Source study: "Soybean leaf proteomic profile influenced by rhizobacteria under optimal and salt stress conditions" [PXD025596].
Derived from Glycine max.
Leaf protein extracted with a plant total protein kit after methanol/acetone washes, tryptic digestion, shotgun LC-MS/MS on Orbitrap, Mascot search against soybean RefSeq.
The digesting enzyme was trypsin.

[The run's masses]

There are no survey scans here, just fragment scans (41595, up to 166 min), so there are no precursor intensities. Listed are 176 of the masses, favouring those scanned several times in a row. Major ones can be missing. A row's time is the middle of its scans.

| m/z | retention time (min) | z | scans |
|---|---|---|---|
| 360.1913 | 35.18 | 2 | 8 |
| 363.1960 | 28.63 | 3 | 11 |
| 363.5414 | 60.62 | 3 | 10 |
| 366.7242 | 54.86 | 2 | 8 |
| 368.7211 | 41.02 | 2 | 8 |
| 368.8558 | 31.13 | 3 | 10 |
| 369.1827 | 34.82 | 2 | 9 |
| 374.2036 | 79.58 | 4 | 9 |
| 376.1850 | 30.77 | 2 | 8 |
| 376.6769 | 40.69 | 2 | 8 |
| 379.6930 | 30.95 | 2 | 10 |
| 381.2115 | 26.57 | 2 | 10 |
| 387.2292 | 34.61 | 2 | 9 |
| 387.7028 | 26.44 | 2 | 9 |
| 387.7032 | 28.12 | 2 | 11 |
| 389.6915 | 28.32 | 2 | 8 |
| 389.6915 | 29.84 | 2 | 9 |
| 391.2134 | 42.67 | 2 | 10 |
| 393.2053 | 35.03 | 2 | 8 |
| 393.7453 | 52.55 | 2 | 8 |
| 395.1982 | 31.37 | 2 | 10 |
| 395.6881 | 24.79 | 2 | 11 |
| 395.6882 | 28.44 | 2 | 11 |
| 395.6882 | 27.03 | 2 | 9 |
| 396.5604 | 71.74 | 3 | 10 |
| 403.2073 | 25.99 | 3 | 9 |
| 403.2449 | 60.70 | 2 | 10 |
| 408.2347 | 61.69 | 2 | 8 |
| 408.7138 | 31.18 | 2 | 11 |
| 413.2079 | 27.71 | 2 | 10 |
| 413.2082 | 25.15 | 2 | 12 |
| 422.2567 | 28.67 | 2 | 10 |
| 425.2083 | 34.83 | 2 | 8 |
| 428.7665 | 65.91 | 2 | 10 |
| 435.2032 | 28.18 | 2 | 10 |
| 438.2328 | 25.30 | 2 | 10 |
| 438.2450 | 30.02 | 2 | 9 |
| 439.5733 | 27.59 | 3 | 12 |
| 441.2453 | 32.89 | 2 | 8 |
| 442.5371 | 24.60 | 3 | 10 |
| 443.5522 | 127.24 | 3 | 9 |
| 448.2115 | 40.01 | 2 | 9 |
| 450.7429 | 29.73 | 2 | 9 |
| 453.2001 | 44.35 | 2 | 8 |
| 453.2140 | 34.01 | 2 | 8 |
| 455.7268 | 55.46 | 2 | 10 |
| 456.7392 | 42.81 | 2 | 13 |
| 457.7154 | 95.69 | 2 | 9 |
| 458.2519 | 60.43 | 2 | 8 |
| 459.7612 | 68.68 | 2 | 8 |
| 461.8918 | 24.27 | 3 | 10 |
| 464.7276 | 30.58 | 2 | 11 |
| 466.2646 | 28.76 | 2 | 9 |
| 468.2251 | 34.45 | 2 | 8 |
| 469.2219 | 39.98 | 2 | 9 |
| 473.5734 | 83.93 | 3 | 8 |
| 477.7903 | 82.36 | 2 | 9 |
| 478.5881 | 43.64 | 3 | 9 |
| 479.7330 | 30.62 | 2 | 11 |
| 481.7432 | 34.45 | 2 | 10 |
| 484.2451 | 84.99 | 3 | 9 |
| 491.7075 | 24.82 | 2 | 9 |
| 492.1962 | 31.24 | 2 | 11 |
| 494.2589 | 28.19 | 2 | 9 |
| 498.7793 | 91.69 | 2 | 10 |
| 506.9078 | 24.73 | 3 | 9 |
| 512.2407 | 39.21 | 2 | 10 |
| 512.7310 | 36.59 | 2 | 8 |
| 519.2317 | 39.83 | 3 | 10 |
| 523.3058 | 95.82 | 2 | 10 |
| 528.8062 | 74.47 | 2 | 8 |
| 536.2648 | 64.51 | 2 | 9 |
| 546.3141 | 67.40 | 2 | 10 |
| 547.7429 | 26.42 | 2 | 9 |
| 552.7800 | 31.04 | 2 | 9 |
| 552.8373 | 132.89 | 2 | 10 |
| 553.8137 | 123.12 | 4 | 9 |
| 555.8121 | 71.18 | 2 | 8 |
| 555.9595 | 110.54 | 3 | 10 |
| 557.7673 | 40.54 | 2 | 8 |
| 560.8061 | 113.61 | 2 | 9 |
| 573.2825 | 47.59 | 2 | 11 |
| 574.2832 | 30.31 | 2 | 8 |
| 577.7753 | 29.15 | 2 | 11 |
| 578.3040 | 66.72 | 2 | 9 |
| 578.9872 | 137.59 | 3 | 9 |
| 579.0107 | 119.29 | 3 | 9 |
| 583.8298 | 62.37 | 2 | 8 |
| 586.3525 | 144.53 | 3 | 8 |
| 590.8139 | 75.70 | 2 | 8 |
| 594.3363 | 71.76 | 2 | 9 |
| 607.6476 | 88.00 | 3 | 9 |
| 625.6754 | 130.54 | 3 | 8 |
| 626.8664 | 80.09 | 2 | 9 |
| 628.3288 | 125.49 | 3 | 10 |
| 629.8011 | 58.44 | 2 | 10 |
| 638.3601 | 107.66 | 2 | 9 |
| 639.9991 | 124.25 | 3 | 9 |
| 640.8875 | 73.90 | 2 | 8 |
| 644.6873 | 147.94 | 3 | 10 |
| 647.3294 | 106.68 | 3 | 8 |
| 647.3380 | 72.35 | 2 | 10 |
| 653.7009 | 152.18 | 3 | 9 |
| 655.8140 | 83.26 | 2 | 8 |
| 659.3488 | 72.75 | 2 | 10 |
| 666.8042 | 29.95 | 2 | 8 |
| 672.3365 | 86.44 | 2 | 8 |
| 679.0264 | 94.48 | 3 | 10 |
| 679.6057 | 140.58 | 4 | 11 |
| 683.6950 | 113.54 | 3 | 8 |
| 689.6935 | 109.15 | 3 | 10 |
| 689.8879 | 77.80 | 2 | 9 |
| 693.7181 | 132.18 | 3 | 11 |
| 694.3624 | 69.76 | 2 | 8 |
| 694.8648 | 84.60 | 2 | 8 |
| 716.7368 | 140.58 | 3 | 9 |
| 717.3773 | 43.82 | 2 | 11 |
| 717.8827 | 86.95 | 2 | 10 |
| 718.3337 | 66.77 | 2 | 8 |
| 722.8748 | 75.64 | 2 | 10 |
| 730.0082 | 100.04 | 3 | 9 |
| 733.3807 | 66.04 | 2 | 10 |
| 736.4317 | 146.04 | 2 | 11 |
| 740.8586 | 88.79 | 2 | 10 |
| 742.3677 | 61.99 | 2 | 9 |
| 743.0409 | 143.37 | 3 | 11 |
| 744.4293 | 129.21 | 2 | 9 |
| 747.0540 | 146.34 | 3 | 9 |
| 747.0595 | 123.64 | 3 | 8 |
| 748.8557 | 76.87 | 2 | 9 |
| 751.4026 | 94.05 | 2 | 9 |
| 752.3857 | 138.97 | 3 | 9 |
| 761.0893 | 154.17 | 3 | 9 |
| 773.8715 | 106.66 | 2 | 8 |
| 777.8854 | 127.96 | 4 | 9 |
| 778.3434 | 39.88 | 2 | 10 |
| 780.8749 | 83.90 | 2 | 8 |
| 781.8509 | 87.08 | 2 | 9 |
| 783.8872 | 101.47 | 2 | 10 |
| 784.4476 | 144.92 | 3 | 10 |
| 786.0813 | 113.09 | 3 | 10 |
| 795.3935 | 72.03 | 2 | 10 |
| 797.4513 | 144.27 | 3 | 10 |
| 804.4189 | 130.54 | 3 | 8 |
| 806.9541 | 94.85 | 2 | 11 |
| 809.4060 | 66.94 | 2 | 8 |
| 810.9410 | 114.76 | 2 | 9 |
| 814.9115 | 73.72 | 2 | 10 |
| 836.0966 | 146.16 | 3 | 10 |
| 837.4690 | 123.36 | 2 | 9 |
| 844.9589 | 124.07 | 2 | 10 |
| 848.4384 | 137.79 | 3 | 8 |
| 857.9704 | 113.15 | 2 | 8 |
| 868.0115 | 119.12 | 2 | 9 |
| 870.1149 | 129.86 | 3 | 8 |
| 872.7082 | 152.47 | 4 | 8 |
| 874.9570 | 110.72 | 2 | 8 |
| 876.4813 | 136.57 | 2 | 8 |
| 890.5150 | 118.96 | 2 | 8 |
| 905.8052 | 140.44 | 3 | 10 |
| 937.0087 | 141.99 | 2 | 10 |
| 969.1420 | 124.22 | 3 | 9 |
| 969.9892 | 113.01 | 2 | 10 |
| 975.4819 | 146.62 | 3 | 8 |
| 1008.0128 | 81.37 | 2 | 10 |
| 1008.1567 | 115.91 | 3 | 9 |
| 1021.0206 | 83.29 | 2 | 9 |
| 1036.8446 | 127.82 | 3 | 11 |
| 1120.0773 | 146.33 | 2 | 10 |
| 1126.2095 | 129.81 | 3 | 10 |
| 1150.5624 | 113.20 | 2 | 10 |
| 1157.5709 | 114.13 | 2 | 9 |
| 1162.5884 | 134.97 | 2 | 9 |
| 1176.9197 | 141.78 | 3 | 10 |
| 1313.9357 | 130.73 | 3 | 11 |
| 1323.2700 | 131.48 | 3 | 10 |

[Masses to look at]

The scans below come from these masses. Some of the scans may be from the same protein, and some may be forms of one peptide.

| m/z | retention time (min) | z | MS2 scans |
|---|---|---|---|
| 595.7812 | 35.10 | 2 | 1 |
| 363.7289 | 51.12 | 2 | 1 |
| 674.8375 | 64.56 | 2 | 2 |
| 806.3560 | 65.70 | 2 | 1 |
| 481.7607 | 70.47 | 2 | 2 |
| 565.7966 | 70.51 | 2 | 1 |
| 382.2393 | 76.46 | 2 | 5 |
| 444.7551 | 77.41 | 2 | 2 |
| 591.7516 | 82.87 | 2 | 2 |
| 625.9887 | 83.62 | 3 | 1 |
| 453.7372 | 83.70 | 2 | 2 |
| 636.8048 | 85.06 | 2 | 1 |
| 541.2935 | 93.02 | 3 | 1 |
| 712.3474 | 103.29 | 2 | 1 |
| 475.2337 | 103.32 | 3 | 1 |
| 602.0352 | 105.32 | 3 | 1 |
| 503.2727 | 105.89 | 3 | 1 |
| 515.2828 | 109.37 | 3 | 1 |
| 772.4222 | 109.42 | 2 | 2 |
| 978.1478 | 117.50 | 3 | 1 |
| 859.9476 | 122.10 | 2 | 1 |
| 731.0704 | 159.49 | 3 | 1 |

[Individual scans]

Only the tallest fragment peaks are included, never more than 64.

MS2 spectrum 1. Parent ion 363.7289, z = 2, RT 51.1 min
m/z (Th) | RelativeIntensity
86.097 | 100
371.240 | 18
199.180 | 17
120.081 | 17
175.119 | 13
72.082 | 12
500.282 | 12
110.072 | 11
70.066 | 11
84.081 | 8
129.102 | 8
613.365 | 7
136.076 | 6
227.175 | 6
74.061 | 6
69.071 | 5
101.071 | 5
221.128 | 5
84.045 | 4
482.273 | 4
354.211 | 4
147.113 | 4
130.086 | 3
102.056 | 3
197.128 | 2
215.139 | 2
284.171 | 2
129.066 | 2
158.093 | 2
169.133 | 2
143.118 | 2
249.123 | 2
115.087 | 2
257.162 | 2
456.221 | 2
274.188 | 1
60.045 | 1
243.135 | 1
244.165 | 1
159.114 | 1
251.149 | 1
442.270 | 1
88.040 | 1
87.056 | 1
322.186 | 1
Putative IDs: {"KGVTPPK": 0.40}
From: DUF7036 domain-containing protein (LOC100792490, I1N8M7), if the peptide is right
Ion assignments:
y1 +K: 147.113
y2 +P: 244.165
y4 +TP: 442.270
y1-H2O: 129.102
y1-NH3: 130.086
immonium P: 70.066
immonium V: 72.082
immonium T: 74.061
immonium K-NH3: 84.081

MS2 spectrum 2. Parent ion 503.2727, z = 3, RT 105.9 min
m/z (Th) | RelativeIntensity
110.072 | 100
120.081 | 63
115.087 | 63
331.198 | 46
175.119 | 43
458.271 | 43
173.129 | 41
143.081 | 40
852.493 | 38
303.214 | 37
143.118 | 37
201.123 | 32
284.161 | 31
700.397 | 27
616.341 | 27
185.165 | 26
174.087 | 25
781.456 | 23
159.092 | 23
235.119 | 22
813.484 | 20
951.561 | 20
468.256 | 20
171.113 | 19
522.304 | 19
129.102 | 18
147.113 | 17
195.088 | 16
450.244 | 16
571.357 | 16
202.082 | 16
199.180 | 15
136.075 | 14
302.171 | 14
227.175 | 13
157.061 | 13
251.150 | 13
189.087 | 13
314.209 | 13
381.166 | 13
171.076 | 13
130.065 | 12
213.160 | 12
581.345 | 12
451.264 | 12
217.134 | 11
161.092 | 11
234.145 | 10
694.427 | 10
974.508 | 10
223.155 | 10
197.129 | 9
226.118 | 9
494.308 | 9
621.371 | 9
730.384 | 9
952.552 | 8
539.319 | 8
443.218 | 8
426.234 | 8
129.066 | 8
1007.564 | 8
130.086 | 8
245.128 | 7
Putative IDs: {"NSIWGHLELPVSR": 0.99}
From: [fructose-bisphosphate aldolase]-lysine N-methyltransferase (LOC100801721, I1NDM7)
Ion assignments:
y1 +R: 175.119
y4 +PVS: 458.271
y5 +L: 571.357
y6 +E: 700.397
y7 +L: 813.484
y9 +GH: 1007.564
b2 +NS: 202.082
y2-NH3: 245.128
a2: 174.087
internal PVS: 284.161
internal WGH: 381.166
immonium H: 110.072
immonium W: 159.092

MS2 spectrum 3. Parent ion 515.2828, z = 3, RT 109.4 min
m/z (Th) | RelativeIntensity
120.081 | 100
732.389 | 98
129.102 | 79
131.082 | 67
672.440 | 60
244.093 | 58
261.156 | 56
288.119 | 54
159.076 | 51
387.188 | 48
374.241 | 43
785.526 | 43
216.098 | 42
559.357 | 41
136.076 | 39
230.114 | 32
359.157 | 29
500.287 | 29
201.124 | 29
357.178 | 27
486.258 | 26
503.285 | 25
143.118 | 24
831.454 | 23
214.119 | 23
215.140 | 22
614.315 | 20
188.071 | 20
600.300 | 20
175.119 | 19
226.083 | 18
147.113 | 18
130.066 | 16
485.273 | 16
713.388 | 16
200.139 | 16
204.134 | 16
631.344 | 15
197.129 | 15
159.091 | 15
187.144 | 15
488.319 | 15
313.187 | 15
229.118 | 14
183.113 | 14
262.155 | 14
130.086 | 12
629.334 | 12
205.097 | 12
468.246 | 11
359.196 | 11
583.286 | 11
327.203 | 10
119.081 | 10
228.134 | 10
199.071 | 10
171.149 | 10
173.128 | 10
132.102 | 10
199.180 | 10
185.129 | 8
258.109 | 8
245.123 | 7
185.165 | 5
Putative IDs: {"SAEVVNIVTQELGGK": 0.99}
From: Lactoylglutathione lyase (GLYI-21, I1MFH9)
Ion assignments:
y1 +K: 147.113
y2 +G: 204.134
y3 +G: 261.156
y3 2+: 131.082
y4 +L: 374.241
y5 +E: 503.285
y6 +Q: 631.344
y7 +T: 732.389
y8 +V: 831.454
b2 +SA: 159.076
b3 +E: 288.119
b4 +V: 387.188
b5 +V: 486.258
b6 +N: 600.300
b7 +I: 713.388
y1-H2O: 129.102
y1-NH3: 130.086
y5-H2O: 485.273
y6-NH3: 614.315
b5-H2O: 468.246
internal LGG: 228.134
internal VVN: 313.187
internal VNI: 327.203
internal ELGG: 357.178
internal TQE: 359.157

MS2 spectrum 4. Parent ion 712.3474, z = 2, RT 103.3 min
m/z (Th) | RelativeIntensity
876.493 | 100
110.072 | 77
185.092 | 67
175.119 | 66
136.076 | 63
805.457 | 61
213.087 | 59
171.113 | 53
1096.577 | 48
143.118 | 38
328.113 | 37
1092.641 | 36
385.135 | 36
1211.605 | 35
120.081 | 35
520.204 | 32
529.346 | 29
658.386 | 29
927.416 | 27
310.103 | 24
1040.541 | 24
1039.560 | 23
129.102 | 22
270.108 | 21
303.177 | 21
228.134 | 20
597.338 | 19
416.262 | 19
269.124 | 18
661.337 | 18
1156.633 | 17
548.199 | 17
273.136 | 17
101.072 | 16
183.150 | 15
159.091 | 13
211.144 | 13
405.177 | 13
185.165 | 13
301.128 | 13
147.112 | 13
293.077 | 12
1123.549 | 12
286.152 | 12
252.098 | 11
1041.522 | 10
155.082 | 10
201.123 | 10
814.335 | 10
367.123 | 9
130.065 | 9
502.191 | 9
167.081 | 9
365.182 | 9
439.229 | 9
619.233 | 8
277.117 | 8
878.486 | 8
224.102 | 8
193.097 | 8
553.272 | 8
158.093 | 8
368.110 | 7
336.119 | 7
Putative IDs: {"DPDGYAFELIQR": 0.99}
From: Lactoylglutathione lyase (GLYI-21, I1MFH9)
Ion assignments:
y1 +R: 175.119
y2 +Q: 303.177
y3 +I: 416.262
y4 +L: 529.346
y5 +E: 658.386
y6 +F: 805.457
y7 +A: 876.493
y8 +Y: 1039.560
y9 +G: 1096.577
y10 +D: 1211.605
b2 +DP: 213.087
b3 +D: 328.113
b4 +G: 385.135
b5 +Y: 548.199
b6 +A: 619.233
y1-NH3: 158.093
y2-NH3: 286.152
b3-H2O: 310.103
b4-H2O: 367.123
a2: 185.092
a5: 520.204
internal PDG: 270.108
internal FE: 277.117
internal DGY: 336.119
immonium Q: 101.072
immonium F: 120.081
immonium Y: 136.076

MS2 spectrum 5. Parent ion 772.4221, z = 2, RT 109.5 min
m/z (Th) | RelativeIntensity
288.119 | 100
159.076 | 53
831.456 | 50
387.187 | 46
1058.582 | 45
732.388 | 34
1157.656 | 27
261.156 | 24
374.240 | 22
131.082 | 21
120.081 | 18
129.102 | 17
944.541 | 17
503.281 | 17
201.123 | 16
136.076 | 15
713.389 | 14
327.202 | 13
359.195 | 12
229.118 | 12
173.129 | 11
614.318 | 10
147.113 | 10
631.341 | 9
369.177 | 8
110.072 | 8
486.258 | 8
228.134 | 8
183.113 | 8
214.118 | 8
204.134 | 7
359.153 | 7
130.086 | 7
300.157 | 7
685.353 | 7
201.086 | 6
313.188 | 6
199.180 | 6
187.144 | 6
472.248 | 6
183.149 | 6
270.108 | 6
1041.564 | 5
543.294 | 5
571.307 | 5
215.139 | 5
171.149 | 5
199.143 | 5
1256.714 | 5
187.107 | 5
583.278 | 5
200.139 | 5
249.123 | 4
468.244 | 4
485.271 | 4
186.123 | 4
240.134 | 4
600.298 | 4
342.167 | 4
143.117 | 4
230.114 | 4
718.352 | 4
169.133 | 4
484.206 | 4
Same neutral mass as scan 3, at another charge and at about the same time. Recurring here: that scan's y1, y2, y3, y4, y5, y6, y7 and y8.
Putative IDs: {"SAEVVNIVTQELGGK": 0.99}
From: Lactoylglutathione lyase (GLYI-21, I1MFH9)
Ion assignments:
y1 +K: 147.113
y2 +G: 204.134
y3 +G: 261.156
y4 +L: 374.240
y5 +E: 503.281
y6 +Q: 631.341
y7 +T: 732.388
y8 +V: 831.456
y9 +I: 944.541
y10 +N: 1058.582
y11 +V: 1157.656
y12 +V: 1256.714
b2 +SA: 159.076
b3 +E: 288.119
b4 +V: 387.187
b5 +V: 486.258
b6 +N: 600.298
b7 +I: 713.389
b10 +VTQ: 1041.564
y1-H2O: 129.102
y1-NH3: 130.086
y2-H2O: 186.123
y2-NH3: 187.107
y5-H2O: 485.271
y6-NH3: 614.318
b3-H2O: 270.108
b4-H2O: 369.177
b5-H2O: 468.244
b6-NH3: 583.278
a2: 131.082
a4: 359.195
internal VV-CO: 171.149
internal VT-CO: 173.129
internal VT-H2O: 183.113
internal VV: 199.143
internal NI-CO: 200.139
internal AE: 201.086
internal VT: 201.123
internal VN: 214.118
internal NI: 228.134
internal EV: 229.118
internal TQ: 230.114
internal AEV: 300.157
internal VVN: 313.188
internal VNI: 327.202
internal TQE: 359.153

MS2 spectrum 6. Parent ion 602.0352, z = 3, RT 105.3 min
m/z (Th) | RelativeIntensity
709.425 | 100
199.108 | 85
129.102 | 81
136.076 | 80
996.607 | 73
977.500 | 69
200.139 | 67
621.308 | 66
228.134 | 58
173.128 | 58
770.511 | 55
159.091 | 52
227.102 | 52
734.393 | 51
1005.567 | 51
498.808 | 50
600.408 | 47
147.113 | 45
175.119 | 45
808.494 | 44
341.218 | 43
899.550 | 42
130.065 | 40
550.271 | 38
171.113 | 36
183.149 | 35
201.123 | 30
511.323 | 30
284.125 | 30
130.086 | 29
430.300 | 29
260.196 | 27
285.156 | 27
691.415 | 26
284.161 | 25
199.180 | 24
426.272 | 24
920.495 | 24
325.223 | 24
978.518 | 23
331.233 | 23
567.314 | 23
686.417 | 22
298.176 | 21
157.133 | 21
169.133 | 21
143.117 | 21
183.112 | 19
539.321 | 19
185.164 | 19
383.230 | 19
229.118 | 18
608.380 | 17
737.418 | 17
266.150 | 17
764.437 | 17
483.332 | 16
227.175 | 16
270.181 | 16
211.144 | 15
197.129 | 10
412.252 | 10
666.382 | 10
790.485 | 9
Putative IDs: {"TPVKPSVVPEGLGLVALK": 0.99}
From: [fructose-bisphosphate aldolase]-lysine N-methyltransferase (LOC100801721, I1NDM7)
Ion assignments:
y1 +K: 147.113
y2 +L: 260.196
y3 +A: 331.233
y4 +V: 430.300
y6 +GL: 600.408
y8 +GL: 770.511
y9 +E: 899.550
y10 +P: 996.607
y10 2+: 498.808
b2 +TP: 199.108
b3 +V: 298.176
b4 +K: 426.272
b7 +PSV: 709.425
b8 +V: 808.494
y1-H2O: 129.102
y1-NH3: 130.086
b7-H2O: 691.415
b8-H2O: 790.485
b16-NH3 2+: 764.437
a2: 171.113
a3: 270.181
internal PSV-H2O: 266.150
internal PEG: 284.125
internal PSV: 284.161
internal PVK: 325.223
internal GLGL: 341.218
internal PSVV: 383.230
internal VKPS: 412.252
internal PEGLGL: 567.314
internal PVKPSV: 608.380
Looks chimeric with: NLGWLAGGFNR, charge 2, m/z 602.82; its peaks: y1 175.119, b2 228.134, b3 285.156, y5 550.271, y6 621.308, y7 734.393, y9 977.500

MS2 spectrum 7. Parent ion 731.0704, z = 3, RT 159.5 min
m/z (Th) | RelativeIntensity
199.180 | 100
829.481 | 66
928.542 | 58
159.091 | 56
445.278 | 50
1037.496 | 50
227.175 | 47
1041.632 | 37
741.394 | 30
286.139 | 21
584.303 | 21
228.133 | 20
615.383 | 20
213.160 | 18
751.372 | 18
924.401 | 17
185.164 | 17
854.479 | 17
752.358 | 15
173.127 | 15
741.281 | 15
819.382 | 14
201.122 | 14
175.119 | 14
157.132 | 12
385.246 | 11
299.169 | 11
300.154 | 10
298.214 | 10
Putative IDs: {"LIAGDSDFFAILVVDAVQAVK": 0.90}
From: T-complex protein 1 subunit alpha (LOC100818130, I1KSL6)
Ion assignments:
y4: 445.278
y6 +AV: 615.383
y8 +VD: 829.481
y9 +V: 928.542
y10 +L: 1041.632
b2 +LI: 227.175
b3 +A: 298.214
b8: 819.382
b10 +FA: 1037.496
a2: 199.180
internal LV-CO: 185.164
internal LV: 213.160
internal VQ: 228.133
internal VDA: 286.139

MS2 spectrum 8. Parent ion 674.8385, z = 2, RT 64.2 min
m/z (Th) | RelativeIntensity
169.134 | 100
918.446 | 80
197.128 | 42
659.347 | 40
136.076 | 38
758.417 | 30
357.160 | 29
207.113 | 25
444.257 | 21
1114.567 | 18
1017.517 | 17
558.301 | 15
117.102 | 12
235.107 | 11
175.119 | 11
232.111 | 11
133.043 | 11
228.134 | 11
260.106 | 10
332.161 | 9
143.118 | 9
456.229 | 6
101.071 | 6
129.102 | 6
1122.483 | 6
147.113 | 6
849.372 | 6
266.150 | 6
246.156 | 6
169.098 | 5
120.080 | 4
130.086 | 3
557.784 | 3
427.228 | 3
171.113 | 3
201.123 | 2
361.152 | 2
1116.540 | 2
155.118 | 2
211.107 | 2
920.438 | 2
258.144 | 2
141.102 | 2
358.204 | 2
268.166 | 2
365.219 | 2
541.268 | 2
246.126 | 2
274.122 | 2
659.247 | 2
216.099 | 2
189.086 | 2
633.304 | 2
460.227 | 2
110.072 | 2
Putative IDs: {"YAPVC(+57.02)VTNPTAR": 0.99}
From: Photosystem II 5 kDa protein, chloroplastic (LOC100306374, C6SZ40)
Ion assignments:
y1 +R: 175.119
y2 +A: 246.156
y4 +PT: 444.257
y5 +N: 558.301
y6 +T: 659.347
y7 +V: 758.417
y8 +C(+57.02): 918.446
y9 +V: 1017.517
y10 +P: 1114.567
y10 2+: 557.784
b2 +YA: 235.107
b3 +P: 332.161
y4-NH3: 427.228
y5-NH3: 541.268
a2: 207.113
internal AP-CO: 141.102
internal AP: 169.098
internal PV-CO: 169.134
internal PV: 197.128
internal VT: 201.123
internal TN: 216.099
internal VC(+57.02)-CO: 232.111
internal VC(+57.02): 260.106
internal APV: 268.166
internal PVC(+57.02): 357.160
internal C(+57.02)VT: 361.152
internal PVC(+57.02)V: 456.229
immonium C(cam): 133.043
immonium Y: 136.076

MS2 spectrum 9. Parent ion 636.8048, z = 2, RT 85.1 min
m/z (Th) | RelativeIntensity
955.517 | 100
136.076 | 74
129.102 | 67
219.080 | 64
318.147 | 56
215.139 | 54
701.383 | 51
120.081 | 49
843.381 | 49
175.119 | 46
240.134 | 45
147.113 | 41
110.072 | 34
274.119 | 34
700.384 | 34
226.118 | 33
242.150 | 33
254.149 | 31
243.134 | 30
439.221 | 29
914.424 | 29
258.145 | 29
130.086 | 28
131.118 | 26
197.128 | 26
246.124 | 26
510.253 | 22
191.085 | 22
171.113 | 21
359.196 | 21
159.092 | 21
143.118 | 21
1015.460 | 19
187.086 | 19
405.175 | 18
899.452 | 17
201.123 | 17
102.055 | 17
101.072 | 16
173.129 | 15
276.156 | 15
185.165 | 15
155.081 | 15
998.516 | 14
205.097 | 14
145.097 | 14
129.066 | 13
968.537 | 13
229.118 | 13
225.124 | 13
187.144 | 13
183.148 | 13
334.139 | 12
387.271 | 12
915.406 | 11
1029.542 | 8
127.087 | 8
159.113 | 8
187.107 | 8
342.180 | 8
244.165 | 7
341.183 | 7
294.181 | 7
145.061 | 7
Putative IDs: {"GSLTAGFEAYEK": 0.90}
From: dihydropyrimidinase (LOC100797867, I1MDY5)
Ion assignments:
y1 +K: 147.113
y2 +E: 276.156
y3 +Y: 439.221
y4 +A: 510.253
y7 +GFE: 843.381
y8 +A: 914.424
y9 +T: 1015.460
b2 +GS: 145.061
b3 +L: 258.145
b4 +T: 359.196
y1-H2O: 129.102
y1-NH3: 130.086
b3-H2O: 240.134
b4-H2O: 341.183
internal GFE: 334.139
internal AGFE: 405.175
immonium E: 102.055
immonium F: 120.081
immonium Y: 136.076

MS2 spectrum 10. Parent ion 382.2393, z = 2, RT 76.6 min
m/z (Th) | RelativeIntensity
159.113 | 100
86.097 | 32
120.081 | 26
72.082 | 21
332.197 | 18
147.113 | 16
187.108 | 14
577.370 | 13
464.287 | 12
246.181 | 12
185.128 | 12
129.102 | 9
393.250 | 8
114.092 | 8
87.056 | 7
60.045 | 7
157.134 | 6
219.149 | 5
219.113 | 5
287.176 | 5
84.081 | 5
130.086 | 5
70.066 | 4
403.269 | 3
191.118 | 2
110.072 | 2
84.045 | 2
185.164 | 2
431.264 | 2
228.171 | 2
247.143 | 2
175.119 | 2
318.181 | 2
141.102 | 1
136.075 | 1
Putative IDs: {"SVIAFVK": 0.98}
From: Lactoylglutathione lyase (GLYI-21, I1MFH9)
Ion assignments:
y1 +K: 147.113
y2 +V: 246.181
y3 +F: 393.250
y4 +A: 464.287
y5 +I: 577.370
b2 +SV: 187.108
y1-H2O: 129.102
y1-NH3: 130.086
y2-H2O: 228.171
a1: 60.045
a2: 159.113
internal IA-CO: 157.134
internal IA: 185.128
internal AF-CO: 191.118
internal AF: 219.113
internal FV-CO: 219.149
internal FV: 247.143
internal AFV: 318.181
internal IAF: 332.197
internal VIAF: 431.264
immonium V: 72.082
immonium K-NH3: 84.081
immonium L/I: 86.097
immonium F: 120.081

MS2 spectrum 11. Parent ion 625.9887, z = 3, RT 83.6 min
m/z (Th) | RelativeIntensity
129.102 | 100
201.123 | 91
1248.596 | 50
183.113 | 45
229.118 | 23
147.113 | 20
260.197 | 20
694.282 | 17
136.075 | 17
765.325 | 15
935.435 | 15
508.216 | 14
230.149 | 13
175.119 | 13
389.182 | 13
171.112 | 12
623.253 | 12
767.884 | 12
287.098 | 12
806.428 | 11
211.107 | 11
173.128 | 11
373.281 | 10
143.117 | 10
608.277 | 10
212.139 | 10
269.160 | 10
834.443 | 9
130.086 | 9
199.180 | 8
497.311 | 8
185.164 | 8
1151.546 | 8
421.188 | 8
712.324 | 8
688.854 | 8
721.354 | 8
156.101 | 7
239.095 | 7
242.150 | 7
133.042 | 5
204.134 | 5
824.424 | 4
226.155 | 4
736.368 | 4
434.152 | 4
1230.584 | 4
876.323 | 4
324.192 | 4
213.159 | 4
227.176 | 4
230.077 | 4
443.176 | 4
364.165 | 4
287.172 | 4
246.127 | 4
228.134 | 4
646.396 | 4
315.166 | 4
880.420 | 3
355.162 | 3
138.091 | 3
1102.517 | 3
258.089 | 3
Putative IDs: {"EVIGTKPSEEC(+57.02)C(+57.02)ILLK": 0.99}
From: Bifunctional inhibitor/plant lipid transfer protein/seed storage helical domain-containing protein (LOC100306451, C6SZG2)
Ion assignments:
y1 +K: 147.113
y2 +L: 260.197
y3 +L: 373.281
y5 +C(+57.02)I: 646.396
y6 +C(+57.02): 806.428
y9 +SEE: 1151.546
y10 +P: 1248.596
y11 2+ +K: 688.854
y13 2+ +GT: 767.884
y14 2+ +I: 824.424
b2 +EV: 229.118
y1-H2O: 129.102
y1-NH3: 130.086
b2-H2O: 211.107
b3-H2O: 324.192
a2: 201.123
internal GTK-H2O: 269.160
internal GTK: 287.172
internal C(+57.02)C(+57.02)I: 434.152
internal PSEE: 443.176
immonium C(cam): 133.042

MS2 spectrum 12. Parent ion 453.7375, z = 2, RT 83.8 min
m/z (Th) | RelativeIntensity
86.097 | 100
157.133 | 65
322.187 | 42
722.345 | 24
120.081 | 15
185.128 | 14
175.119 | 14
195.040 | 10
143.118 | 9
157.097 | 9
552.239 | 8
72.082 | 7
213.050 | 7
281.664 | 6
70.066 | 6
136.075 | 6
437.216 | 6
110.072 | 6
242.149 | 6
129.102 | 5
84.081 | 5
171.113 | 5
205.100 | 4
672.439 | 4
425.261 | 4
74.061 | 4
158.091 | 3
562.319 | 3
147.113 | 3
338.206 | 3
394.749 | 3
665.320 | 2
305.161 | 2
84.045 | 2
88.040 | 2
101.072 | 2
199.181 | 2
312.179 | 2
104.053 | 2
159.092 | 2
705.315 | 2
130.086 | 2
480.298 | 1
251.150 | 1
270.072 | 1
Putative IDs: {"ALGIDDFR": 0.99}
From: dihydropyrimidinase (LOC100797867, I1MDY5)
Ion assignments:
y1 +R: 175.119
y2 +F: 322.187
y3 +D: 437.216
y4 +D: 552.239
y5 +I: 665.320
y6 +G: 722.345
b2 +AL: 185.128
b3 +G: 242.149
y1-NH3: 158.091
y2-NH3: 305.161
y6-NH3: 705.315
a2: 157.133
internal LG-CO: 143.118
internal LG: 171.113
immonium L/I: 86.097
immonium D: 88.040
immonium F: 120.081

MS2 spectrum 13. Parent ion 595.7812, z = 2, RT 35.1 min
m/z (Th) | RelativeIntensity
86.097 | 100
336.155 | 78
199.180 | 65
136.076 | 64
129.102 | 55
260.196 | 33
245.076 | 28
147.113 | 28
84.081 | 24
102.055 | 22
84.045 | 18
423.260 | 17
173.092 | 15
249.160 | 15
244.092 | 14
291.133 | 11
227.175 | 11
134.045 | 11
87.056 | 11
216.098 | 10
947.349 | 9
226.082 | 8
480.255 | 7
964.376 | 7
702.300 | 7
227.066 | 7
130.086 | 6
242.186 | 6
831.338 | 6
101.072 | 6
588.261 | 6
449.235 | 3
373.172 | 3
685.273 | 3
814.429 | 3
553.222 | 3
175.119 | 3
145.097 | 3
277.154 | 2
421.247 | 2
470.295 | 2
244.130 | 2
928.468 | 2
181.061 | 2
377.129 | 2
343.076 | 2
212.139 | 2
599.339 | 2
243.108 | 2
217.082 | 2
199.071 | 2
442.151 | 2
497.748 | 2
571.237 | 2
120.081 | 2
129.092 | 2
Putative IDs: {"LIKDESQNED": 0.99}
From: T-complex protein 1 subunit alpha (LOC100818130, I1KSL6)
Ion assignments:
y1 +D: 134.045
y3 +NE: 377.129
y8: 964.376
b2 +LI: 227.175
b4 +KD: 470.295
b5 +E: 599.339
b7 +SQ: 814.429
b8 +N: 928.468
y2-H2O: 245.076
y8-NH3: 947.349
a2: 199.180
internal KDE: 373.172
immonium E-H2O: 84.045
immonium K-NH3: 84.081
immonium L/I: 86.097
immonium N: 87.056
immonium Q: 101.072
immonium E: 102.055

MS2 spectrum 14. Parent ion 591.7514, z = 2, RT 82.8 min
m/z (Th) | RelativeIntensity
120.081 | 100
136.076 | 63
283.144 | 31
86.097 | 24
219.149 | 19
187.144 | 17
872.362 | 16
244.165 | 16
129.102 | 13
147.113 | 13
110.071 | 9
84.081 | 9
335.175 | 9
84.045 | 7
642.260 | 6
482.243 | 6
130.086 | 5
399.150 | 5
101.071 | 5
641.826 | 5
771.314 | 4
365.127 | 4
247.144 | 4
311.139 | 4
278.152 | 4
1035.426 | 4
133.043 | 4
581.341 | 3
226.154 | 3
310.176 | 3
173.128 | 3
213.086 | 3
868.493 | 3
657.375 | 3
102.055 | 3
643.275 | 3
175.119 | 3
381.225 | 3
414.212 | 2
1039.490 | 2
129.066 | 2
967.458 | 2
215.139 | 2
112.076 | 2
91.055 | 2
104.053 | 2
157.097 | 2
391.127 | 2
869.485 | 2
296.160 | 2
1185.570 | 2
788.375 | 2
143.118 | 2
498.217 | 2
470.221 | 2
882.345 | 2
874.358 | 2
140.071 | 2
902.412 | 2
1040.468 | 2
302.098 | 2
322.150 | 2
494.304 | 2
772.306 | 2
Putative IDs: {"FYTEC(+57.02)FGMK": 0.99}
From: Lactoylglutathione lyase (GLYI-21, I1MFH9)
Ion assignments:
y1 +K: 147.113
y2 +M: 278.152
y3 +G: 335.175
y4 +F: 482.243
y6 +EC(+57.02): 771.314
y7 +T: 872.362
y8 +Y: 1035.426
b2 +FY: 311.139
y1-H2O: 129.102
y1-NH3: 130.086
a2: 283.144
internal C(+57.02)FG: 365.127
internal TEC(+57.02): 391.127
immonium E-H2O: 84.045
immonium K-NH3: 84.081
immonium E: 102.055
immonium M: 104.053
immonium F: 120.081
immonium C(cam): 133.043
immonium Y: 136.076

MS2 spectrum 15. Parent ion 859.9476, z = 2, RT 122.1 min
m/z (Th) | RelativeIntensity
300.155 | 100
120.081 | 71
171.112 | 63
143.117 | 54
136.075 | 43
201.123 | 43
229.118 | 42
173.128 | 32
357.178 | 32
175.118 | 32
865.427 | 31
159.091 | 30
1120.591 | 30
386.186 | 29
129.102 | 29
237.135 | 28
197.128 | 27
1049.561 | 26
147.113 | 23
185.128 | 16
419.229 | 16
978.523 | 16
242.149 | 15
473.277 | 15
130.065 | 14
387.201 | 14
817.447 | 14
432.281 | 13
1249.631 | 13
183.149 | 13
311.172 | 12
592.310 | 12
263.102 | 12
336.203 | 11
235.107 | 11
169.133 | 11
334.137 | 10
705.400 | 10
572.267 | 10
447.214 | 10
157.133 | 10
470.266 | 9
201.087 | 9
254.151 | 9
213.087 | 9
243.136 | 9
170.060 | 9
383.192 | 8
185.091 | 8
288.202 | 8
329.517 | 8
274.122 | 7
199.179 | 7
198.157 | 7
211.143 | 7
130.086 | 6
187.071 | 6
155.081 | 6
Putative IDs: {"GLADLEAALC(+57.02)LC(+57.02)TAIK": 0.99}
From: Bifunctional inhibitor/plant lipid transfer protein/seed storage helical domain-containing protein (LOC100306451, C6SZG2)
Ion assignments:
y1 +K: 147.113
y4 +TAI: 432.281
y5 +C(+57.02): 592.310
y6 +L: 705.400
y7 +C(+57.02): 865.427
y8 +L: 978.523
y9 +A: 1049.561
y10 +A: 1120.591
y11 +E: 1249.631
b2 +GL: 171.112
b3 +A: 242.149
b4 +D: 357.178
b5 +L: 470.266
y1-H2O: 129.102
y1-NH3: 130.086
a2: 143.117
internal LAD: 300.155

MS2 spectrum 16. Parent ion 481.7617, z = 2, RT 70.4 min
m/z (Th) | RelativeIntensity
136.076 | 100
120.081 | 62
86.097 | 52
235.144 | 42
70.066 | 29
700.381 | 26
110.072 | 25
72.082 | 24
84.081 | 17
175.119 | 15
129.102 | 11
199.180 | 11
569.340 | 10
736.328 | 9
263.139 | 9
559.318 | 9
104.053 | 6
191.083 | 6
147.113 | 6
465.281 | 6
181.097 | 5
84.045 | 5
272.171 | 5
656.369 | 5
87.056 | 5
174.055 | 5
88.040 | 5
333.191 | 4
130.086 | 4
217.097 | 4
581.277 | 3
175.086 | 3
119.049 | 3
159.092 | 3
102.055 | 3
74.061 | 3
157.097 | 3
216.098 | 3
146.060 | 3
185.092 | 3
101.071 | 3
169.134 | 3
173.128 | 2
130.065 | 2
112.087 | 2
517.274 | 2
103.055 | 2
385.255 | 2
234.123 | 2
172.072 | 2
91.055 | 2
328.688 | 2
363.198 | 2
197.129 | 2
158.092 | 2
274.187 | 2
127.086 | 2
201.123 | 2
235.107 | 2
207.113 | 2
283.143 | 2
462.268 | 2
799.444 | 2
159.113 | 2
Putative IDs: {"YVMSPPIR": 0.95}
From: dihydropyrimidinase (LOC100797867, I1MDY5)
Ion assignments:
y1 +R: 175.119
y3 +PI: 385.255
y5 +SP: 569.340
y6 +M: 700.381
y7 +V: 799.444
b2 +YV: 263.139
y1-NH3: 158.092
y4-NH3: 465.281
a2: 235.144
internal SP-CO: 157.097
internal SP: 185.092
immonium P: 70.066
immonium V: 72.082
immonium L/I: 86.097
immonium M: 104.053
immonium R-NH3: 112.087
immonium Y: 136.076

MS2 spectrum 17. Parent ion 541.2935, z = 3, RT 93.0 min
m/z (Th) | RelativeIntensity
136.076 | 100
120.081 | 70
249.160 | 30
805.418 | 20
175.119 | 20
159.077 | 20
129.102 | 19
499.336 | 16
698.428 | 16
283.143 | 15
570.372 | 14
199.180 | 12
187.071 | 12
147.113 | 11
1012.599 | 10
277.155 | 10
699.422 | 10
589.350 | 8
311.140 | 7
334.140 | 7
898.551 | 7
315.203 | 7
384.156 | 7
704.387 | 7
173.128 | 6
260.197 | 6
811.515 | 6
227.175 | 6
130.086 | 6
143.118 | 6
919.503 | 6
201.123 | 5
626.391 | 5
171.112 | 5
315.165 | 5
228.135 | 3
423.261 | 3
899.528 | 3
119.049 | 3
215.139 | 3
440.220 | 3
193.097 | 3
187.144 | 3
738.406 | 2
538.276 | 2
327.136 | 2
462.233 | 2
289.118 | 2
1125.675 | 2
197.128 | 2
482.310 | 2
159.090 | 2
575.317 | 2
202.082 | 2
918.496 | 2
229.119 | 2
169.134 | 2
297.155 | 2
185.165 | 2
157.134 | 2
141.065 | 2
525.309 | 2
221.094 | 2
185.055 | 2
Putative IDs: {"DAFYLNSLQAPVKR": 0.99}
From: dihydropyrimidinase (LOC100797867, I1MDY5)
Ion assignments:
y1 +R: 175.119
y4 +PVK: 499.336
y5 +A: 570.372
y6 +Q: 698.428
y7 +L: 811.515
y8 +S: 898.551
y9 +N: 1012.599
y10 +L: 1125.675
b2 +DA: 187.071
b3 +F: 334.140
y4-NH3: 482.310
a2: 159.077
internal PV-CO: 169.134
internal SL-CO: 173.128
internal PV: 197.128
internal SL: 201.123
internal NS: 202.082
internal LN: 228.135
internal YL-CO: 249.160
internal YL: 277.155
internal FY-CO: 283.143
internal QAP: 297.155
internal FY: 311.140
internal LNS: 315.165
immonium F: 120.081
immonium Y: 136.076

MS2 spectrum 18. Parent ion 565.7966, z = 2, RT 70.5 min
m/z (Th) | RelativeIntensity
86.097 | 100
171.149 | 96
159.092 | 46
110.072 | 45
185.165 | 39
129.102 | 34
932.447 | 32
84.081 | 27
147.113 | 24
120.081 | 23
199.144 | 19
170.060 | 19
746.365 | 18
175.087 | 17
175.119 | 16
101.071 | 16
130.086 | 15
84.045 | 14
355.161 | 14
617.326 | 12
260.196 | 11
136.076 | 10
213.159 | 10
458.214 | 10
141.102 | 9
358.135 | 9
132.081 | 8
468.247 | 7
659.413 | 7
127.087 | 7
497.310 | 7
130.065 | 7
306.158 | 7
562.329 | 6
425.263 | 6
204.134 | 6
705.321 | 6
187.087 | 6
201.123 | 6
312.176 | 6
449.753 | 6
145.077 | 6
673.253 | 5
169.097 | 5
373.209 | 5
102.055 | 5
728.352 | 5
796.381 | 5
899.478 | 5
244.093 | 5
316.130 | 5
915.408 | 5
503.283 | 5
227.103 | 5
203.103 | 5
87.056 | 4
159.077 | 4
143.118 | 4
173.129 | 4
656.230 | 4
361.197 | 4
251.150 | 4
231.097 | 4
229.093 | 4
Putative IDs: {"VVWENNELK": 0.99}
From: dihydropyrimidinase (LOC100797867, I1MDY5)
Ion assignments:
y1 +K: 147.113
y2 +L: 260.196
y4 +NE: 503.283
y5 +N: 617.326
y6 +E: 746.365
y7 +W: 932.447
b2 +VV: 199.144
y1-H2O: 129.102
y1-NH3: 130.086
y6-H2O: 728.352
y7-NH3 2+: 458.214
a2: 171.149
internal NN: 229.093
internal EN: 244.093
internal WE: 316.130
internal ENN: 358.135
immonium E-H2O: 84.045
immonium K-NH3: 84.081
immonium L/I: 86.097
immonium N: 87.056
immonium E: 102.055
immonium W: 159.092

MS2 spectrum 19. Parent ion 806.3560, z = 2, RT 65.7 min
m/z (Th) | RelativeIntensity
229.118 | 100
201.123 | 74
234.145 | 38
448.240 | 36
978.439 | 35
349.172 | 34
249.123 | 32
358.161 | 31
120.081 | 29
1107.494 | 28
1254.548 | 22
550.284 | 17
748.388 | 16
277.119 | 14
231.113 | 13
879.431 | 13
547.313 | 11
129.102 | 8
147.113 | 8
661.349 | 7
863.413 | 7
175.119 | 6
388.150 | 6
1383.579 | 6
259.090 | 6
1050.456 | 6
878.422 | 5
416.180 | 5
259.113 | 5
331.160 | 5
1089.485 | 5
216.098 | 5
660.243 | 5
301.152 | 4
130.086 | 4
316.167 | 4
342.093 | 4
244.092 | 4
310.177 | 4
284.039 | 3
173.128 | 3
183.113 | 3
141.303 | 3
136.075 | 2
Putative IDs: {"VEEFEDDSNVVDSK": 0.99}
From: PGR5-like protein 1A, chloroplastic (LOC100784314, I1MUS7)
Ion assignments:
y1 +K: 147.113
y2 +S: 234.145
y3 +D: 349.172
y4 +V: 448.240
y5 +V: 547.313
y6 +N: 661.349
y7 +S: 748.388
y8 +D: 863.413
y9 +D: 978.439
y11 +FE: 1254.548
y12 +E: 1383.579
b2 +VE: 229.118
b3 +E: 358.161
y1-H2O: 129.102
y1-NH3: 130.086
y3-H2O: 331.160
a2: 201.123
internal EF-CO: 249.123
internal EE: 259.090
internal EF: 277.119
internal SNV: 301.152
internal DSNV: 416.180
immonium F: 120.081

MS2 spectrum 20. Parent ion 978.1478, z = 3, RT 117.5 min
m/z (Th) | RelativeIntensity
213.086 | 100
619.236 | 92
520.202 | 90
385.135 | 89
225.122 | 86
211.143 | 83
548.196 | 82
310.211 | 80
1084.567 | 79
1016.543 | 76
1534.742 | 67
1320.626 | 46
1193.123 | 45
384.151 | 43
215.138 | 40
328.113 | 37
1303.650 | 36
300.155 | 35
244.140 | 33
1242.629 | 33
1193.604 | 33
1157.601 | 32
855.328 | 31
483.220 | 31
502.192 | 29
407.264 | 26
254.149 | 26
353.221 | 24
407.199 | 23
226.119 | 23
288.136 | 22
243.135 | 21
Relative to scan 4, the neutral mass is about 1508.74 Da heavier. The peaks in common include that scan's b2, b3, b4, b5 and b6.
Putative IDs: {"DPDGYAFELIQRPSTPEPLC(+57.02)QVMLR": 0.90}
From: Lactoylglutathione lyase (GLYI-21, I1MFH9)
Ion assignments:
y8: 1016.543
y10 +PE: 1242.629
y19 2+: 1157.601
y20 2+ +A: 1193.123
b2 +DP: 213.086
b3 +D: 328.113
b4 +G: 385.135
b5 +Y: 548.196
b6 +A: 619.236
a5: 520.202

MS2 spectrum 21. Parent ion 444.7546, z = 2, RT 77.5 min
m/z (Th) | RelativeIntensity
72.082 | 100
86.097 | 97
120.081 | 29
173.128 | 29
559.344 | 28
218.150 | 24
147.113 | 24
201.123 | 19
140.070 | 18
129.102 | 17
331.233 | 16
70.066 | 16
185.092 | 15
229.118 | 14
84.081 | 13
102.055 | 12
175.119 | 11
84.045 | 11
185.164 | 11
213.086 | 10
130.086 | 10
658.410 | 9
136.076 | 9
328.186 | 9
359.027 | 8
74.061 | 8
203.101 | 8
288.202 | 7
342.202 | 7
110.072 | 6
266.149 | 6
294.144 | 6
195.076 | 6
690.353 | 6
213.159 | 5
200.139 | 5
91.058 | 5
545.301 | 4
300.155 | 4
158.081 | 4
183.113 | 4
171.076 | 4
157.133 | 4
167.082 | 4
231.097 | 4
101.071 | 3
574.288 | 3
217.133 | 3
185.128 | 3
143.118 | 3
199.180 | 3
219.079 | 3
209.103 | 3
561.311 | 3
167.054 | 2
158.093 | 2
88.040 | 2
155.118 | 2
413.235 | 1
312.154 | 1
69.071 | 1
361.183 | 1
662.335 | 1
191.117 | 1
Putative IDs: {"ETVLDLAK": 0.80}
Ion assignments:
y1 +K: 147.113
y2 +A: 218.150
y3 +L: 331.233
y5 +LD: 559.344
y6 +V: 658.410
b2 +ET: 231.097
y1-H2O: 129.102
y1-NH3: 130.086
y2-H2O: 200.139
y2-NH3: 201.123
b2-H2O: 213.086
b3-H2O: 312.154
a1: 102.055
a2: 203.101
internal LA-CO: 157.133
internal LA: 185.128
internal VL-CO: 185.164
internal VL: 213.159
internal LD: 229.118
internal DLA: 300.155
internal VLD: 328.186
internal LDL: 342.202
immonium V: 72.082
immonium T: 74.061
immonium E-H2O: 84.045
immonium K-NH3: 84.081
immonium L/I: 86.097
immonium D: 88.040

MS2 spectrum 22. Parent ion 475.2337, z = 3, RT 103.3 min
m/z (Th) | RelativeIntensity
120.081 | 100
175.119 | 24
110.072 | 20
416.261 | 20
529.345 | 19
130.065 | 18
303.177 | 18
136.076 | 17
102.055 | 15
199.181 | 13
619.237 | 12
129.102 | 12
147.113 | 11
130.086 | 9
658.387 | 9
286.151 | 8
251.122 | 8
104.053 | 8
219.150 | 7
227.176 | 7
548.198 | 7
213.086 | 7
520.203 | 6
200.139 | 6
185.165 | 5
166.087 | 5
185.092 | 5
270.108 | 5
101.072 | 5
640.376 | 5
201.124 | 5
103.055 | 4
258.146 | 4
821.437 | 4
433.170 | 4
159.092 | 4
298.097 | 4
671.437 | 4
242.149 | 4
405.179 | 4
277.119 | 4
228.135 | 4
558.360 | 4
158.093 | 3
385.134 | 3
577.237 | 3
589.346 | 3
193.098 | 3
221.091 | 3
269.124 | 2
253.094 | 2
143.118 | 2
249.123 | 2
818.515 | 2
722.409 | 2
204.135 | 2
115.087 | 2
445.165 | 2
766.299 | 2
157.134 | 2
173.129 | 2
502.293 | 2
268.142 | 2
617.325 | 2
The same neutral mass as scan 4, in a different charge state and at about the same time. The peaks in common include scan 4's b4, b5, b6, y1, y2, y3, y4 and y5.
Putative IDs: {"DPDGYAFELIQR": 0.99}
From: Lactoylglutathione lyase (GLYI-21, I1MFH9)
Ion assignments:
y1 +R: 175.119
y2 +Q: 303.177
y3 +I: 416.261
y4 +L: 529.345
y5 +E: 658.387
b2 +DP: 213.086
b4 +DG: 385.134
b5 +Y: 548.198
b6 +A: 619.237
b7 +F: 766.299
y1-NH3: 158.093
y2-NH3: 286.151
y5-H2O: 640.376
a2: 185.092
a5: 520.203
internal GY-CO: 193.098
internal LI-CO: 199.181
internal GY: 221.091
internal LI: 227.176
internal IQ: 242.149
internal FE-CO: 249.123
internal PDG: 270.108
internal FE: 277.119
internal PDGY: 433.170
immonium Q: 101.072
immonium E: 102.055
immonium F: 120.081
immonium Y: 136.076

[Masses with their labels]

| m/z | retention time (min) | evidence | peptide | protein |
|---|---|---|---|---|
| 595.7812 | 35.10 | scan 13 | LIKDESQNED | T-complex protein 1 subunit alpha (I1KSL6) |
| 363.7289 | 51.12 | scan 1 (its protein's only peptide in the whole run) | KGVTPPK (only a guess) | DUF7036 domain-containing protein (I1N8M7), if the peptide is right (rests on one peptide) |
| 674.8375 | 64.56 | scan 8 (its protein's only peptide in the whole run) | YAPVC(+57.02)VTNPTAR | Photosystem II 5 kDa protein, chloroplastic (C6SZ40) (rests on one peptide) |
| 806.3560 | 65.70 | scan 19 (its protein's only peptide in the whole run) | VEEFEDDSNVVDSK | PGR5-like protein 1A, chloroplastic (I1MUS7) (rests on one peptide) |
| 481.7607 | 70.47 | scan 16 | YVMSPPIR | dihydropyrimidinase (I1MDY5) |
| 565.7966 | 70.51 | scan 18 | VVWENNELK | dihydropyrimidinase (I1MDY5) |
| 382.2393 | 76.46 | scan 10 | SVIAFVK | GLYI-21 |
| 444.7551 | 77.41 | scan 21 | ETVLDLAK (uncertain) | - |
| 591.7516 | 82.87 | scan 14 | FYTEC(+57.02)FGMK | GLYI-21 |
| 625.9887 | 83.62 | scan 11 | EVIGTKPSEEC(+57.02)C(+57.02)ILLK | Bifunctional inhibitor/plant lipid transfer protein/seed storage helical domain-containing protein (C6SZG2) |
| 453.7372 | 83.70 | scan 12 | ALGIDDFR | dihydropyrimidinase (I1MDY5) |
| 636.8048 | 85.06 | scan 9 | GSLTAGFEAYEK | dihydropyrimidinase (I1MDY5) |
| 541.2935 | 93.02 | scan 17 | DAFYLNSLQAPVKR | dihydropyrimidinase (I1MDY5) |
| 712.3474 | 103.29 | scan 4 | DPDGYAFELIQR | GLYI-21 |
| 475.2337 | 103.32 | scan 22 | DPDGYAFELIQR | GLYI-21 |
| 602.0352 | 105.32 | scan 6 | TPVKPSVVPEGLGLVALK | [fructose-bisphosphate aldolase]-lysine N-methyltransferase (I1NDM7) |
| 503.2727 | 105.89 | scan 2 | NSIWGHLELPVSR | [fructose-bisphosphate aldolase]-lysine N-methyltransferase (I1NDM7) |
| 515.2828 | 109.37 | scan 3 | SAEVVNIVTQELGGK | GLYI-21 |
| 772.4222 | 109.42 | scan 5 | SAEVVNIVTQELGGK | GLYI-21 |
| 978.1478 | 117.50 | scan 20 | DPDGYAFELIQRPSTPEPLC(+57.02)QVMLR | GLYI-21 |
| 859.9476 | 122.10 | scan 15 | GLADLEAALC(+57.02)LC(+57.02)TAIK | Bifunctional inhibitor/plant lipid transfer protein/seed storage helical domain-containing protein (C6SZG2) |
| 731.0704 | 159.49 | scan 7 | LIAGDSDFFAILVVDAVQAVK | T-complex protein 1 subunit alpha (I1KSL6) |

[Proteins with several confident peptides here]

- Scans 2 and 6: 2 peptides of [fructose-bisphosphate aldolase]-lysine N-methyltransferase (LOC100801721, I1NDM7). These scans cover residues 69-86 and 376-388 of its 487 residues.
- Scans 3, 4, 5, 10, 14, 20 and 22: 5 peptides of Lactoylglutathione lyase (GLYI-21, I1MFH9). These scans cover residues 38-46, 127-158 and 234-248 of its 287 residues.
- Scans 7 and 13: 2 peptides of T-complex protein 1 subunit alpha (LOC100818130, I1KSL6). These scans cover residues 163-183 and 536-545 of its 545 residues.
- Scans 9, 12, 16, 17 and 18: 5 peptides of dihydropyrimidinase (LOC100797867, I1MDY5). These scans cover residues 137-148, 323-330, 363-370, 473-481 and 506-519 of its 524 residues.
- Scans 11 and 15: 2 peptides of Bifunctional inhibitor/plant lipid transfer protein/seed storage helical domain-containing protein (LOC100306451, C6SZG2). These scans cover residues 64-95 of its 128 residues.